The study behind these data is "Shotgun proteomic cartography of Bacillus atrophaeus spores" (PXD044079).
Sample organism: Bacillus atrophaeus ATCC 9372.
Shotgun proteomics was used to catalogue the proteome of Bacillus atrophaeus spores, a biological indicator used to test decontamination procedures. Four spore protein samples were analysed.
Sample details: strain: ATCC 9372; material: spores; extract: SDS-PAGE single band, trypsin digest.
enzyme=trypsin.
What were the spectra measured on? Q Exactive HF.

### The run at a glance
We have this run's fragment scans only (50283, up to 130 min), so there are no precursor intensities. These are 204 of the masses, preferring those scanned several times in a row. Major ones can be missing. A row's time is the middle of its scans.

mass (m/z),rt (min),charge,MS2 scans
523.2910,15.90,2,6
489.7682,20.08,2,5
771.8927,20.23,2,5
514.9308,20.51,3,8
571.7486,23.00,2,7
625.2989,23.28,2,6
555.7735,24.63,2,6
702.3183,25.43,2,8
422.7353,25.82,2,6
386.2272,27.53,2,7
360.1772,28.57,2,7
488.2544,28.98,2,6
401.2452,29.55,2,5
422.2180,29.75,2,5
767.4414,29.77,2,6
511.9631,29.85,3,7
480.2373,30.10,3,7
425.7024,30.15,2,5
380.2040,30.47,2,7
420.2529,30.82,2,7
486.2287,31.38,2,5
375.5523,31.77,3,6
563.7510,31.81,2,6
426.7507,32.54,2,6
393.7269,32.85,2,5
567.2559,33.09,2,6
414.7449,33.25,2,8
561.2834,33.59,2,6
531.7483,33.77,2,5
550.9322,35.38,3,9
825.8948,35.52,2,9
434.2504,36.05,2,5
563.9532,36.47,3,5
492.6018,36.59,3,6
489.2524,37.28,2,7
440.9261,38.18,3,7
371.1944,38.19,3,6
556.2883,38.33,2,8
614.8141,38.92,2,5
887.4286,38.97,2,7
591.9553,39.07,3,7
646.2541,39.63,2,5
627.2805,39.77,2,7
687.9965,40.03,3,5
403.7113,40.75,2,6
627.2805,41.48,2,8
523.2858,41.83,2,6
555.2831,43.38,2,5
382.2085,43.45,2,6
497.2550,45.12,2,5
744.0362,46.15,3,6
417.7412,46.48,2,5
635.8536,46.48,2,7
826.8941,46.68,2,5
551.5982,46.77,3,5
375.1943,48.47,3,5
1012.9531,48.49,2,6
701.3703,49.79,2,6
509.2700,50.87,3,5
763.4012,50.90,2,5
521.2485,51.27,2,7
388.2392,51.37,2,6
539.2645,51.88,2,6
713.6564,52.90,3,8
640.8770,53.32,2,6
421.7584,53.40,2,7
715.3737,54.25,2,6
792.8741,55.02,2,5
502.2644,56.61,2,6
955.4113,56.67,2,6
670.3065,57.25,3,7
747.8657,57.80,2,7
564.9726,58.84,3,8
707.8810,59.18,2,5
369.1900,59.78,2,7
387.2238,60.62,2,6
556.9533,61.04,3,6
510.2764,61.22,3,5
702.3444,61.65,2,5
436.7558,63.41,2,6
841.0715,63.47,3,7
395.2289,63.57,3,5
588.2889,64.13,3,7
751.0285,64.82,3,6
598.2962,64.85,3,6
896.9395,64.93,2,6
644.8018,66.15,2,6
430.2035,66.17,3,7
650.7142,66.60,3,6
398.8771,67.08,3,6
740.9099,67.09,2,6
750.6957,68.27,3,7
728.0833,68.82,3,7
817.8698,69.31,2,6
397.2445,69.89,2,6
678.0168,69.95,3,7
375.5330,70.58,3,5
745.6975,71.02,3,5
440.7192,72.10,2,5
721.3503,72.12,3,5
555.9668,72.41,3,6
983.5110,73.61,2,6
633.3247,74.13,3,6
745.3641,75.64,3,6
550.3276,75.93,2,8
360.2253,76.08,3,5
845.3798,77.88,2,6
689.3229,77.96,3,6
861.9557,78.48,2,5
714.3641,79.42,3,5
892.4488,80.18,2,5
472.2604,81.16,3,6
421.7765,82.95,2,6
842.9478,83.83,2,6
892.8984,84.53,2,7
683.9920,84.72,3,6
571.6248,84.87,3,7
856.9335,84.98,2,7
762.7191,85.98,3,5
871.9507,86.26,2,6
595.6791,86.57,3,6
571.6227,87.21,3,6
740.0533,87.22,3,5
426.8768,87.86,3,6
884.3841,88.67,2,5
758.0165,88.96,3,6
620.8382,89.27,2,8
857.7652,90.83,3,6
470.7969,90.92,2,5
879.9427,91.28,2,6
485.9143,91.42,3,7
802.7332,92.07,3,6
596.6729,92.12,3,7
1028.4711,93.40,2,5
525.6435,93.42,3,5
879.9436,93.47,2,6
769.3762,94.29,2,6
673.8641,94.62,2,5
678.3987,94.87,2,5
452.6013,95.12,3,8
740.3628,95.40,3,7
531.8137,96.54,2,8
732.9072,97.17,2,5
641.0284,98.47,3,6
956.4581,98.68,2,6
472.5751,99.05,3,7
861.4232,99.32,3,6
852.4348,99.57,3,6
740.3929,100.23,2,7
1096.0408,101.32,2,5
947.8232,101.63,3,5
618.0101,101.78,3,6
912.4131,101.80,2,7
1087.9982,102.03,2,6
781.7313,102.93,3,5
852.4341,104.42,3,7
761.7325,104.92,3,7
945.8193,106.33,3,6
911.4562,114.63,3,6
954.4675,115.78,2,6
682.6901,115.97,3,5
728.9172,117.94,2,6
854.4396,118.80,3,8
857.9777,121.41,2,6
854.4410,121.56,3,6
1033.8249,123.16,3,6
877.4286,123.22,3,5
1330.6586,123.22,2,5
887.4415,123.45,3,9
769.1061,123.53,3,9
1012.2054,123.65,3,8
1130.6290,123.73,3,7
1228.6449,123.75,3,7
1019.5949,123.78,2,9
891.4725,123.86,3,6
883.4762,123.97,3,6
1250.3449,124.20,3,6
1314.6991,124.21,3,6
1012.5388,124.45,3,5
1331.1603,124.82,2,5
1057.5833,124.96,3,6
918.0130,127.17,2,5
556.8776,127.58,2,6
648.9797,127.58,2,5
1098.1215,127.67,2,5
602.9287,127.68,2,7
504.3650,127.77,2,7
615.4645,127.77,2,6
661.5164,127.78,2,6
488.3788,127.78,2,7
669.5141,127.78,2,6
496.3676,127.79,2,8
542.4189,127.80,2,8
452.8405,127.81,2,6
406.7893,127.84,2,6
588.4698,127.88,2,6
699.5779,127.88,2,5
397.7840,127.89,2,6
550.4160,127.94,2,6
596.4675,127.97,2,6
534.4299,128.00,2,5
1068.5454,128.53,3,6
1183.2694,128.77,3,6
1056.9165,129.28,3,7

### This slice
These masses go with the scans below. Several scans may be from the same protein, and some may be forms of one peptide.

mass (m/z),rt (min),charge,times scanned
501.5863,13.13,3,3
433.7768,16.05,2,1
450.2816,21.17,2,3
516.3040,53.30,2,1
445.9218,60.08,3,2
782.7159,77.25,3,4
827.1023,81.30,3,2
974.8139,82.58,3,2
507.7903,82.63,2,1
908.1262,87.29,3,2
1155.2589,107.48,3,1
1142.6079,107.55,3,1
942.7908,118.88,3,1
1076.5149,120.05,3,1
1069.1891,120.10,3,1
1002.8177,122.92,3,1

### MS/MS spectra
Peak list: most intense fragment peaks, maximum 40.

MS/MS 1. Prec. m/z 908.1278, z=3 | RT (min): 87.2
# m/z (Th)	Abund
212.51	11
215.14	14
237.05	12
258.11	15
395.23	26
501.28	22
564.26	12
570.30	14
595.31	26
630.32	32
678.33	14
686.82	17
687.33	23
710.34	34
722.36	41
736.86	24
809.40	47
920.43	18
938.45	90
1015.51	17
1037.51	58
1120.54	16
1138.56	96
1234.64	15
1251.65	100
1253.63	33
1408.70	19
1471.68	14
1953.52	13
Rank 1: SVKWEKQEGNEGVLTVEVDAETFK
Probability correct: 0.99
From: Trigger factor (tig, A0ABM5LZT8)
Interpreted peaks: 395.23 y3 +TFK, 595.31 y5 +AE, 710.34 y6 +D, 809.40 y7 +V, 938.45 y8 +E, 1037.51 y9 +V, 1138.56 y10 +T, 1251.65 y11 +L, 501.28 b4, 630.32 b5 +E, 1015.51 b8 +KQE, 686.82 b12^2, 920.43 y8-H2O, 1120.54 y10-H2O, 215.14 int. LT, 258.11 int. QE

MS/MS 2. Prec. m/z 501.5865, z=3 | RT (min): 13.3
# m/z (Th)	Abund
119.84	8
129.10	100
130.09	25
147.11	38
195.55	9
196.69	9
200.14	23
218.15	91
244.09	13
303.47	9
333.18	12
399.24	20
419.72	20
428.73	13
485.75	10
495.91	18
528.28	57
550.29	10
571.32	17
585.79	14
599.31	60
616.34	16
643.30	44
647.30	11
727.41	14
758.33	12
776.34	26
Rank 1: RLEEAKENEADAK
Probability correct: 0.99
From: Trigger factor (tig, A0ABM5LZT8)
Interpreted peaks: 147.11 y1 +K, 218.15 y2 +A, 333.18 y3 +D, 647.30 y6 +NEA, 776.34 y7 +E, 399.24 b3 +RLE, 528.28 b4 +E, 599.31 b5 +A, 727.41 b6 +K, 428.73 b7^2 +E, 485.75 b8^2 +N, 585.79 b10^2 +EA, 643.30 b11^2 +D, 129.10 y1-H2O, 130.09 y1-NH3, 200.14 y2-H2O, 758.33 y7-H2O, 419.72 b7-H2O^2, 571.32 a5, 495.91 prec-NH3^3, 244.09 int. EN

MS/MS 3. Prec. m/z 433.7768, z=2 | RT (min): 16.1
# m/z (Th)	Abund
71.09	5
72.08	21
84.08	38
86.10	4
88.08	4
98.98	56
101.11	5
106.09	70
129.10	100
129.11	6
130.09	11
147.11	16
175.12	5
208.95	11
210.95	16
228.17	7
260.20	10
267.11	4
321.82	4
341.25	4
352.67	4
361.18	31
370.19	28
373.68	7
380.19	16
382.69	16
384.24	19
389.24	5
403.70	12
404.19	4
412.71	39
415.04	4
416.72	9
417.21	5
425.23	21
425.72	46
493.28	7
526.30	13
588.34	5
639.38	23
Rank 1: VKIHEIK
Probability correct: 0.99
From: Trigger factor (tig, A0ABM5LZT8)
Interpreted peaks: 147.11 y1 +K, 260.20 y2 +I, 389.24 y3 +E, 526.30 y4 +H, 639.38 y5 +I, 384.24 y6^2 +K, 228.17 b2 +VK, 341.25 b3 +I, 129.10 y1-H2O, 130.09 y1-NH3, 72.08 imm V, 84.08 imm K-NH3, 86.10 imm L/I, 101.11 imm K

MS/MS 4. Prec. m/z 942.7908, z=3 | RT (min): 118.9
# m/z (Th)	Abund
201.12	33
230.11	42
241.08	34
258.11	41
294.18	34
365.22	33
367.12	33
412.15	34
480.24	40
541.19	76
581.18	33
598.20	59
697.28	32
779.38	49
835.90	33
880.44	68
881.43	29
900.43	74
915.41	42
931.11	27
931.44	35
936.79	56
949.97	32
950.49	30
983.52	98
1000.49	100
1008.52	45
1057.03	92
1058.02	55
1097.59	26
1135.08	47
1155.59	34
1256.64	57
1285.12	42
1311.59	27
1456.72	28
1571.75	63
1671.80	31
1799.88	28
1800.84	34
Rank 1: QEGNEGVLTVEVDAETFKTALDDAFK
Probability correct: 0.99
From: Trigger factor (tig, A0ABM5LZT8)
Interpreted peaks: 294.18 y2 +FK, 365.22 y3 +A, 480.24 y4 +D, 779.38 y7 +ALD, 880.44 y8 +T, 1008.52 y9 +K, 1155.59 y10 +F, 1256.64 y11 +T, 1456.72 y13 +AE, 1571.75 y14 +D, 835.90 y15^2 +V, 1799.88 y16 +E, 900.43 y16^2, 949.97 y17^2 +V, 1000.49 y18^2 +T, 1057.03 y19^2 +L, 1135.08 y21^2 +GV, 1285.12 y24^2 +GNE, 258.11 b2 +QE, 241.08 b2-NH3, 412.15 b4-NH3, 541.19 b5-NH3, 598.20 b6-NH3, 697.28 b7-NH3, 1800.84 b17-H2O, 230.11 a2, 936.79 prec-H2O^3, 201.12 int. TV

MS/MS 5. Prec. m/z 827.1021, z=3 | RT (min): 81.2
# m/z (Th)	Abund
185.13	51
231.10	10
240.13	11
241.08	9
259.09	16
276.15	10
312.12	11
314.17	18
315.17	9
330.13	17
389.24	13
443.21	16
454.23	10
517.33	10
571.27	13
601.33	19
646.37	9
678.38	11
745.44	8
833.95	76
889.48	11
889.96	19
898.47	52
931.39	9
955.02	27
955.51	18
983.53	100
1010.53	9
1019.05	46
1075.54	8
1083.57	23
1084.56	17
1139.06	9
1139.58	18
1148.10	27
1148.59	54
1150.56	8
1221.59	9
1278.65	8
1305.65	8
Rank 1: AIEEAGIEPVDRPEIDVEKIEK
Probability correct: 0.99
From: Trigger factor (tig, A0ABM5LZT8)
Interpreted peaks: 276.15 y2 +EK, 389.24 y3 +I, 517.33 y4 +K, 646.37 y5 +E, 745.44 y6 +V, 678.38 y11^2, 833.95 y14^2 +PVD, 898.47 y15^2 +E, 955.02 y16^2 +I, 983.53 y17^2 +G, 1019.05 y18^2 +A, 1083.57 y19^2 +E, 1148.10 y20^2 +E, 185.13 b2 +AI, 314.17 b3 +E, 443.21 b4 +E, 571.27 b6 +AG, 889.48 y15-H2O^2, 889.96 y15-NH3^2, 1010.53 y18-NH3^2, 1139.06 y20-H2O^2, 1139.58 y20-NH3^2, 231.10 int. EE-CO, 241.08 int. EE-H2O, 259.09 int. EE, 312.12 int. EEA-H2O, 330.13 int. EEA

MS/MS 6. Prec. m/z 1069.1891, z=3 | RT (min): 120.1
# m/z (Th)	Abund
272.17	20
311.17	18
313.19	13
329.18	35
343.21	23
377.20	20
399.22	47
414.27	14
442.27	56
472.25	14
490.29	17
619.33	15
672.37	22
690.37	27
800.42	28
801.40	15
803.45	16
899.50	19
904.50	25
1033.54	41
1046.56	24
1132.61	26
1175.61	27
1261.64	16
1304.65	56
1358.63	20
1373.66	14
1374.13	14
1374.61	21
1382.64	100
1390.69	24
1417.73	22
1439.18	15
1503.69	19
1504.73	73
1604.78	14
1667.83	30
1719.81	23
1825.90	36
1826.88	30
Rank 1: AKELPELDDEFAKDVDEEVETLAELTEK
Probability correct: 0.99
From: Trigger factor (tig, A0ABM5LZT8)
Interpreted peaks: 377.20 y3 +TEK, 490.29 y4 +L, 619.33 y5 +E, 690.37 y6 +A, 803.45 y7 +L, 904.50 y8 +T, 1033.54 y9 +E, 1132.61 y10 +V, 1261.64 y11 +E, 1390.69 y12 +E, 1604.78 y14 +VD, 1719.81 y15 +D, 1382.64 y24^2, 1439.18 y25^2 +L, 1503.69 y26^2 +E, 329.18 b3 +AKE, 442.27 b4 +L, 1358.63 b12, 672.37 y6-H2O, 1373.66 y12-NH3, 1374.13 y24-NH3^2, 311.17 b3-H2O, 414.27 a4

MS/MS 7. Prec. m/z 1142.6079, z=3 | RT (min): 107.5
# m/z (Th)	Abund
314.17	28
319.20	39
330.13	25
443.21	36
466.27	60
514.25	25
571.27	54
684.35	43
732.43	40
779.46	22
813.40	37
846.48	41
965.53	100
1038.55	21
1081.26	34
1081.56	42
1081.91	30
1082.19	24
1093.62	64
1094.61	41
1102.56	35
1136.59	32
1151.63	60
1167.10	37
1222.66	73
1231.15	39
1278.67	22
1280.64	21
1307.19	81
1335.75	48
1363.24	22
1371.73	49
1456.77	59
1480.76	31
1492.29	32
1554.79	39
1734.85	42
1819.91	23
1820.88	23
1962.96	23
Compared with scan 5, the neutral mass is about 946.52 Da heavier. Recurring here: that scan's b3, b4 and b6. Moved by the same mass, divided by the ion's charge: that scan's y2 to 1222.66 (y11 here), y3 to 1335.75 (y12 here), y11^2 to 1151.63 (y20^2 here), y14^2 to 1307.19 (y23^2 here), y15^2 to 1371.73 (y24^2 here).
Rank 1: AIEEAGIEPVDRPEIDVEKIEKGESLIFTAK
Probability correct: 0.99
From: Trigger factor (tig, A0ABM5LZT8)
Interpreted peaks: 319.20 y3 +TAK, 466.27 y4 +F, 779.46 y7 +SLI, 965.53 y9 +GE, 1093.62 y10 +K, 1222.66 y11 +E, 1335.75 y12 +I, 732.43 y13^2 +K, 846.48 y15^2 +VE, 1151.63 y20^2, 1307.19 y23^2 +PVD, 1371.73 y24^2 +E, 1456.77 y26^2 +GI, 1492.29 y27^2 +A, 314.17 b3 +AIE, 443.21 b4 +E, 514.25 b5 +A, 571.27 b6 +G, 684.35 b7 +I, 813.40 b8 +E, 1280.64 b12, 1734.85 b16, 1962.96 b18 +VE, 1102.56 b20^2 +KI, 1167.10 b21^2 +E, 1231.15 b22^2 +K, 1480.76 b27^2, 1136.59 prec-H2O^3, 330.13 int. EEA

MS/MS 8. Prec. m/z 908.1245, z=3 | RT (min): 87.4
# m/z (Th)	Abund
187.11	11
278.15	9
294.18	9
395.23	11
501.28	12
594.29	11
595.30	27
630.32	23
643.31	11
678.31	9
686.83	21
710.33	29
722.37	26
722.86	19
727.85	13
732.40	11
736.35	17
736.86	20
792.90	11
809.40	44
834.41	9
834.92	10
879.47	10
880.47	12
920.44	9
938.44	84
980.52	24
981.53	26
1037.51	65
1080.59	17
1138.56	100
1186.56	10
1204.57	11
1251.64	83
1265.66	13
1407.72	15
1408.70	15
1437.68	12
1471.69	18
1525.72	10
Same precursor as scan 1 and at about the same time. Recurring here: that scan's y3, y5, y6, y7, y8, y9, y10 and y11.
Rank 1: SVKWEKQEGNEGVLTVEVDAETFK
Probability correct: 0.99
From: Trigger factor (tig, A0ABM5LZT8)
Interpreted peaks: 294.18 y2 +FK, 395.23 y3 +T, 595.30 y5 +AE, 710.33 y6 +D, 809.40 y7 +V, 938.44 y8 +E, 1037.51 y9 +V, 1138.56 y10 +T, 1251.64 y11 +L, 1407.72 y13 +GV, 1204.57 y21^2, 187.11 b2 +SV, 501.28 b4 +KW, 630.32 b5 +E, 686.83 b12^2, 736.35 b13^2 +V, 792.90 b14^2 +L, 920.44 y8-H2O, 678.31 b12-NH3^2, 727.85 b13-NH3^2, 834.92 b15-NH3^2, 736.86 b13^2 isotope

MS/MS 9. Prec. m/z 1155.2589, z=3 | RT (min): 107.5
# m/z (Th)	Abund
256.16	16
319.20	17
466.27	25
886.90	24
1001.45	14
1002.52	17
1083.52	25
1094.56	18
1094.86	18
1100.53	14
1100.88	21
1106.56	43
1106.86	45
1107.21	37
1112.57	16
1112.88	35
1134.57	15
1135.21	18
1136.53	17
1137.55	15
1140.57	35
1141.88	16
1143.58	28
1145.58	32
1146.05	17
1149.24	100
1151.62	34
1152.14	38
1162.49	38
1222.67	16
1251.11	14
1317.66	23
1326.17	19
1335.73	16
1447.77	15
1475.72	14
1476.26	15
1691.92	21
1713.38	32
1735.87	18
Rank 1: AIEEAGIEPVDRPEIDVEKIEKGESLIFTAK and a potassium ion in place of a proton (+37.956 Da), position not fixed by the fragments
Probability correct: 0.40
Other candidates: other (prob. 0.60)
From: Trigger factor (tig, A0ABM5LZT8), if the peptide is right
Interpreted peaks: 319.20 y3 +TAK, 466.27 y4 +F, 1222.67 y11, 1335.73 y12 +I, 1691.92 y15 +VEK, 1151.62 y20^2, 1326.17 y23^2 +PVD[Cation:K], 1162.49 b11, 886.90 b16^2, 1317.66 y23-NH3^2, 1112.57 b20-H2O^2, 1149.24 prec-H2O^3

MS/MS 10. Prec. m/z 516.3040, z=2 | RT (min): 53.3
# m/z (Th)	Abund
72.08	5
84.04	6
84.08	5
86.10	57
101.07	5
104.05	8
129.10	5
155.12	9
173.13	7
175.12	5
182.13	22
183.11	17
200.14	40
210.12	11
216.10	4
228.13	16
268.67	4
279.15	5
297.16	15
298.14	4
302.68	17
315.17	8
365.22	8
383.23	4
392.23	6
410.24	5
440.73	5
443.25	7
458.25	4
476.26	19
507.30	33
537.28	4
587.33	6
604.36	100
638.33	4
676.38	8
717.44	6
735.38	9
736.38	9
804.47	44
Rank 1: QVSIPGFRK
Probability correct: 0.99
From: Trigger factor (tig, A0ABM5LZT8)
Interpreted peaks: 507.30 y4, 604.36 y5 +P, 302.68 y5^2, 717.44 y6 +I, 804.47 y7 +S, 228.13 b2 +QV, 315.17 b3 +S, 443.25 b8^2, 129.10 y1-H2O, 587.33 y5-NH3, 210.12 b2-H2O, 297.16 b3-H2O, 298.14 b3-NH3, 410.24 b4-H2O, 101.07 a1, 200.14 a2, 458.25 int. PGFR, 72.08 imm V, 84.04 imm Q-NH3, 84.08 imm K-NH3, 86.10 imm L/I

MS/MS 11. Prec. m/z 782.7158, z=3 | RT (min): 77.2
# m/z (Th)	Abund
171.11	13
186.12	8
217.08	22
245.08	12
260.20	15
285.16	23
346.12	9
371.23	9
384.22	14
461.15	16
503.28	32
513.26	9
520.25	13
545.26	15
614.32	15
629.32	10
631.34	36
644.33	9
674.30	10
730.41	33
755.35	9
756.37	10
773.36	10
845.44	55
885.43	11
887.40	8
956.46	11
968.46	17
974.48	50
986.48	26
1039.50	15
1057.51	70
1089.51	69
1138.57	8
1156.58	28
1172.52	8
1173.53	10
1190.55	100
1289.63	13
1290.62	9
Rank 1: GLNVEKDETAVTDEDVQNELK
Probability correct: 0.99
From: Trigger factor (tig, A0ABM5LZT8)
Interpreted peaks: 260.20 y2 +LK, 503.28 y4 +NE, 631.34 y5 +Q, 730.41 y6 +V, 845.44 y7 +D, 974.48 y8 +E, 1089.51 y9 +D, 545.26 y9^2, 1190.55 y10 +T, 1289.63 y11 +V, 171.11 b2 +GL, 285.16 b3 +N, 384.22 b4 +V, 513.26 b5 +E, 885.43 b8 +KDE, 986.48 b9 +T, 1057.51 b10 +A, 1156.58 b11 +V, 629.32 b12^2 +T, 371.23 y3-H2O, 614.32 y5-NH3, 956.46 y8-H2O, 1173.53 y10-NH3, 968.46 b9-H2O, 1039.50 b10-H2O, 520.25 b10-H2O^2, 1138.57 b11-H2O, 217.08 int. TD, 245.08 int. DE, 346.12 int. DET, 461.15 int. TDED

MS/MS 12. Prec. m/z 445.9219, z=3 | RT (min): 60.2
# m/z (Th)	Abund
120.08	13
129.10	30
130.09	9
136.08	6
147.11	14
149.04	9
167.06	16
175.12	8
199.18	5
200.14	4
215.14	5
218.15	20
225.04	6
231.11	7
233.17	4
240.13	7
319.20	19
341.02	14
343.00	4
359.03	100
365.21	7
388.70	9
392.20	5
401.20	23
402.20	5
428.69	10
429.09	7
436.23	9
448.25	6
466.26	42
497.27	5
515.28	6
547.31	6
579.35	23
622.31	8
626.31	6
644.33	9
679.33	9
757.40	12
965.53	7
Against scan 7, the neutral mass is about 2090.06 Da lighter. Recurring here: that scan's y3, y4 and y9.
Rank 1: IEKGESLIFTAK
Probability correct: 0.98
From: Trigger factor (tig, A0ABM5LZT8)
Interpreted peaks: 147.11 y1 +K, 218.15 y2 +A, 319.20 y3 +T, 466.26 y4 +F, 579.35 y5 +I, 965.53 y9, 365.21 y10^3 +K, 644.33 b6, 757.40 b7 +L, 129.10 y1-H2O, 130.09 y1-NH3, 200.14 y2-H2O, 448.25 y4-H2O, 626.31 b6-H2O, 215.14 a2, 402.20 int. KGES, 120.08 imm F

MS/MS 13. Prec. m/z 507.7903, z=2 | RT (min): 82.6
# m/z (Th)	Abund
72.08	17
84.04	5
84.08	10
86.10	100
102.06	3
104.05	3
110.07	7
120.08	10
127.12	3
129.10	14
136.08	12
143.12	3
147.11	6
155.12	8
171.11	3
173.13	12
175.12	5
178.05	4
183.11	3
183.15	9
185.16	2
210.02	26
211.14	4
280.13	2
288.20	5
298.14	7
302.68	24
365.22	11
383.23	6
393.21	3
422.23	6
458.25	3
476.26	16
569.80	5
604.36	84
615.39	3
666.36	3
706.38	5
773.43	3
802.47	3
Against scan 10, the neutral mass is about 17.03 Da lighter. The peaks in common include that scan's y5 and y5^2. Moved by the same mass: scan 10's b3 to 298.14.
Rank 1: [Gln->pyro-Glu]-QVSIPGFRK
Probability correct: 0.90
From: Trigger factor (tig, A0ABM5LZT8)
Interpreted peaks: 147.11 y1 +K, 604.36 y5, 302.68 y5^2, 298.14 b3 +[Gln->pyro-Glu]-QVS, 129.10 y1-H2O, 280.13 b3-H2O, 393.21 b4-H2O, 84.04 a1, 183.11 a2, 183.15 int. IP-CO, 211.14 int. IP, 72.08 imm V, 84.08 imm K-NH3, 86.10 imm L/I, 120.08 imm F

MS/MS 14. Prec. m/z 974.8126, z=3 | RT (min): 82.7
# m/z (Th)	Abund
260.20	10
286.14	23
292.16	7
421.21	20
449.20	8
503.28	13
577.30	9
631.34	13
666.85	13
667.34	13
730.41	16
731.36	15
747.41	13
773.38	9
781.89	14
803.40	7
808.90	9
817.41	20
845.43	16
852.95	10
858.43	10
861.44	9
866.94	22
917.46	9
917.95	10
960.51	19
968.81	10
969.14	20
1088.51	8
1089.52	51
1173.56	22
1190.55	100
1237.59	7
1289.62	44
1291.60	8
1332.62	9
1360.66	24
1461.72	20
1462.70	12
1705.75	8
Relative to scan 11, the neutral mass is about 576.29 Da heavier. The peaks in common include scan 11's y2, y4, y5, y6, y7, y9, y10 and y11. Shifted by that mass, divided by the ion's charge: scan 11's b2 to 747.41 (b7 here), b3 to 861.44 (b8 here), b4 to 960.51 (b9 here), b8 to 1461.72 (b13 here), b12^2 to 917.46 (b17^2 here).
Rank 1: LGDYKGLNVEKDETAVTDEDVQNELK
Probability correct: 0.99
From: Trigger factor (tig, A0ABM5LZT8)
Interpreted peaks: 260.20 y2 +LK, 503.28 y4 +NE, 631.34 y5 +Q, 730.41 y6 +V, 845.43 y7 +D, 1089.52 y9 +DE, 1190.55 y10 +T, 1289.62 y11 +V, 1360.66 y12 +A, 1705.75 y15 +DET, 1088.51 y19^2, 1173.56 y21^2 +GL, 286.14 b3 +LGD, 449.20 b4 +Y, 577.30 b5 +K, 747.41 b7 +GL, 861.44 b8 +N, 960.51 b9 +V, 666.85 b12^2 +EKD, 1461.72 b13 +E, 731.36 b13^2, 781.89 b14^2 +T, 817.41 b15^2 +A, 866.94 b16^2 +V, 917.46 b17^2 +T, 773.38 b14-NH3^2, 808.90 b15-NH3^2, 858.43 b16-NH3^2, 421.21 a4, 968.81 prec-H2O^3, 969.14 prec-NH3^3, 292.16 int. YK, 667.34 b12^2 isotope

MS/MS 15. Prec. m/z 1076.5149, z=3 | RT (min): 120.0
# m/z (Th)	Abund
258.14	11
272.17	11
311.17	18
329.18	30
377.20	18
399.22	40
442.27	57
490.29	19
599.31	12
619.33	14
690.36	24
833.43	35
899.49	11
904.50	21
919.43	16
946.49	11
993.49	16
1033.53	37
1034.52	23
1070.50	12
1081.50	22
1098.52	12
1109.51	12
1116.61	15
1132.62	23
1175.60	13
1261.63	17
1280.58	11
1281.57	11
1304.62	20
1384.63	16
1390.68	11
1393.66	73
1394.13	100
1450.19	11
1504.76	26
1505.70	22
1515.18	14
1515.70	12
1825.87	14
Rank 1: AKELPELDDEFAKDVDEEVETLAELTEK + a sodium ion in place of a proton (+21.982 Da) (site open)
Probability correct: 0.40
Other candidates: other (prob. 0.60)
From: Trigger factor (tig, A0ABM5LZT8), if the peptide is right
Interpreted peaks: 377.20 y3 +TEK, 490.29 y4 +L, 619.33 y5 +E, 690.36 y6 +A, 904.50 y8 +TL, 1033.53 y9 +E, 1132.62 y10 +V, 1261.63 y11 +E, 1390.68 y12 +E, 1505.70 y13 +D, 1280.58 y22^2, 1393.66 y24^2 +PE, 1450.19 y25^2 +L, 329.18 b3 +AKE, 442.27 b4 +L, 919.43 b16^2, 258.14 y2-H2O, 1384.63 y24-H2O^2, 311.17 b3-H2O, 993.49 b9-H2O, 1070.50 prec-H2O^3

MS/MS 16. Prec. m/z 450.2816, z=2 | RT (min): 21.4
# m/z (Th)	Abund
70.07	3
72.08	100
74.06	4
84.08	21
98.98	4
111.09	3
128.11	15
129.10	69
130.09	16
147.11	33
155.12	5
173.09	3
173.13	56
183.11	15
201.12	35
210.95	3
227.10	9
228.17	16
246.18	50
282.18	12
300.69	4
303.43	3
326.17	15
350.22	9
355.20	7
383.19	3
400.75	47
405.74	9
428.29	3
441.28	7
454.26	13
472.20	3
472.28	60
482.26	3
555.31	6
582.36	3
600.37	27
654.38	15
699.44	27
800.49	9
Rank 1: VTVKPEVK
Probability correct: 0.99
From: Trigger factor (tig, A0ABM5LZT8)
Interpreted peaks: 147.11 y1 +K, 246.18 y2 +V, 472.28 y4 +PE, 600.37 y5 +K, 300.69 y5^2, 699.44 y6 +V, 350.22 y6^2, 800.49 y7 +T, 400.75 y7^2, 201.12 b2 +VT, 428.29 b4 +VK, 654.38 b6 +PE, 129.10 y1-H2O, 130.09 y1-NH3, 228.17 y2-H2O, 454.26 y4-H2O, 582.36 y5-H2O, 183.11 b2-H2O, 282.18 b3-H2O, 173.13 a2, 441.28 prec-H2O^2, 227.10 int. PE, 326.17 int. PEV, 355.20 int. KPE, 70.07 imm P, 72.08 imm V, 74.06 imm T, 84.08 imm K-NH3

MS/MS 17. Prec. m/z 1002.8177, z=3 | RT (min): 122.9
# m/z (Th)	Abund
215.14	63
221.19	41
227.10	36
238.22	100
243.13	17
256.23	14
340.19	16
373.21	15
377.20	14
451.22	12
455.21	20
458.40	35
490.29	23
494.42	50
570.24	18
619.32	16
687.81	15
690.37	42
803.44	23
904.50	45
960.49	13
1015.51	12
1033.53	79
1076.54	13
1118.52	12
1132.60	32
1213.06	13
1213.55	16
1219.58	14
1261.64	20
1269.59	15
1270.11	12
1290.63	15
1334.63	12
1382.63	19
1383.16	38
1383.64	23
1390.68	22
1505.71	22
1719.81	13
Against scan 6, the neutral mass is about 199.11 Da lighter. Shared peaks include that scan's y7, y8, y9, y10, y11, y12, y15 and y24^2.
Rank 1: ELPELDDEFAKDVDEEVETLAELTEK
Probability correct: 0.90
From: Trigger factor (tig, A0ABM5LZT8)
Interpreted peaks: 377.20 y3 +TEK, 490.29 y4 +L, 619.32 y5 +E, 690.37 y6 +A, 803.44 y7 +L, 904.50 y8 +T, 1033.53 y9 +E, 1132.60 y10 +V, 1261.64 y11 +E, 1390.68 y12 +E, 1505.71 y13 +D, 1719.81 y15 +DV, 1213.06 y21^2, 1269.59 y22^2 +L, 1382.63 y24^2 +PE, 243.13 b2 +EL, 340.19 b3 +P, 1015.51 y9-H2O, 451.22 b4-H2O, 215.14 a2, 227.10 int. PE, 455.21 int. PELD, 570.24 int. PELDD

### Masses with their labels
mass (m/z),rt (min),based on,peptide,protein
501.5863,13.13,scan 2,RLEEAKENEADAK,tig
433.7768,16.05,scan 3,VKIHEIK,tig
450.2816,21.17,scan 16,VTVKPEVK,tig
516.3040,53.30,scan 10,QVSIPGFRK,tig
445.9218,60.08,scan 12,IEKGESLIFTAK,tig
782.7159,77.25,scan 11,GLNVEKDETAVTDEDVQNELK,tig
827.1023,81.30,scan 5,AIEEAGIEPVDRPEIDVEKIEK,tig
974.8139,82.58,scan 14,LGDYKGLNVEKDETAVTDEDVQNELK,tig
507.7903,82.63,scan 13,[Gln->pyro-Glu]-QVSIPGFRK,tig
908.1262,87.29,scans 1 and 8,SVKWEKQEGNEGVLTVEVDAETFK,tig
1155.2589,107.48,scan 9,"AIEEAGIEPVDRPEIDVEKIEKGESLIFTAK, carrying a potassium ion in place of a proton (+37.956 Da) at an undetermined site (only a guess)","tig, if the peptide is right"
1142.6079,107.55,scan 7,AIEEAGIEPVDRPEIDVEKIEKGESLIFTAK,tig
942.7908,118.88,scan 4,QEGNEGVLTVEVDAETFKTALDDAFK,tig
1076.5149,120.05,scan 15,AKELPELDDEFAKDVDEEVETLAELTEK + a sodium ion in place of a proton (+21.982 Da) (site open) (only a guess),"tig, if the peptide is right"
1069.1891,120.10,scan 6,AKELPELDDEFAKDVDEEVETLAELTEK,tig
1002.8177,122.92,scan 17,ELPELDDEFAKDVDEEVETLAELTEK,tig

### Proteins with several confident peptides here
- Scans 1, 2, 3, 4, 5, 6, 7, 8, 10, 11, 12, 13, 14, 16 and 17: 13 peptides of Trigger factor (tig, A0ABM5LZT8). These scans cover residues 2-33, 38-46, 79-143, 237-271 and 275-287 of its 424 residues. Scans 9 and 15 may belong here too.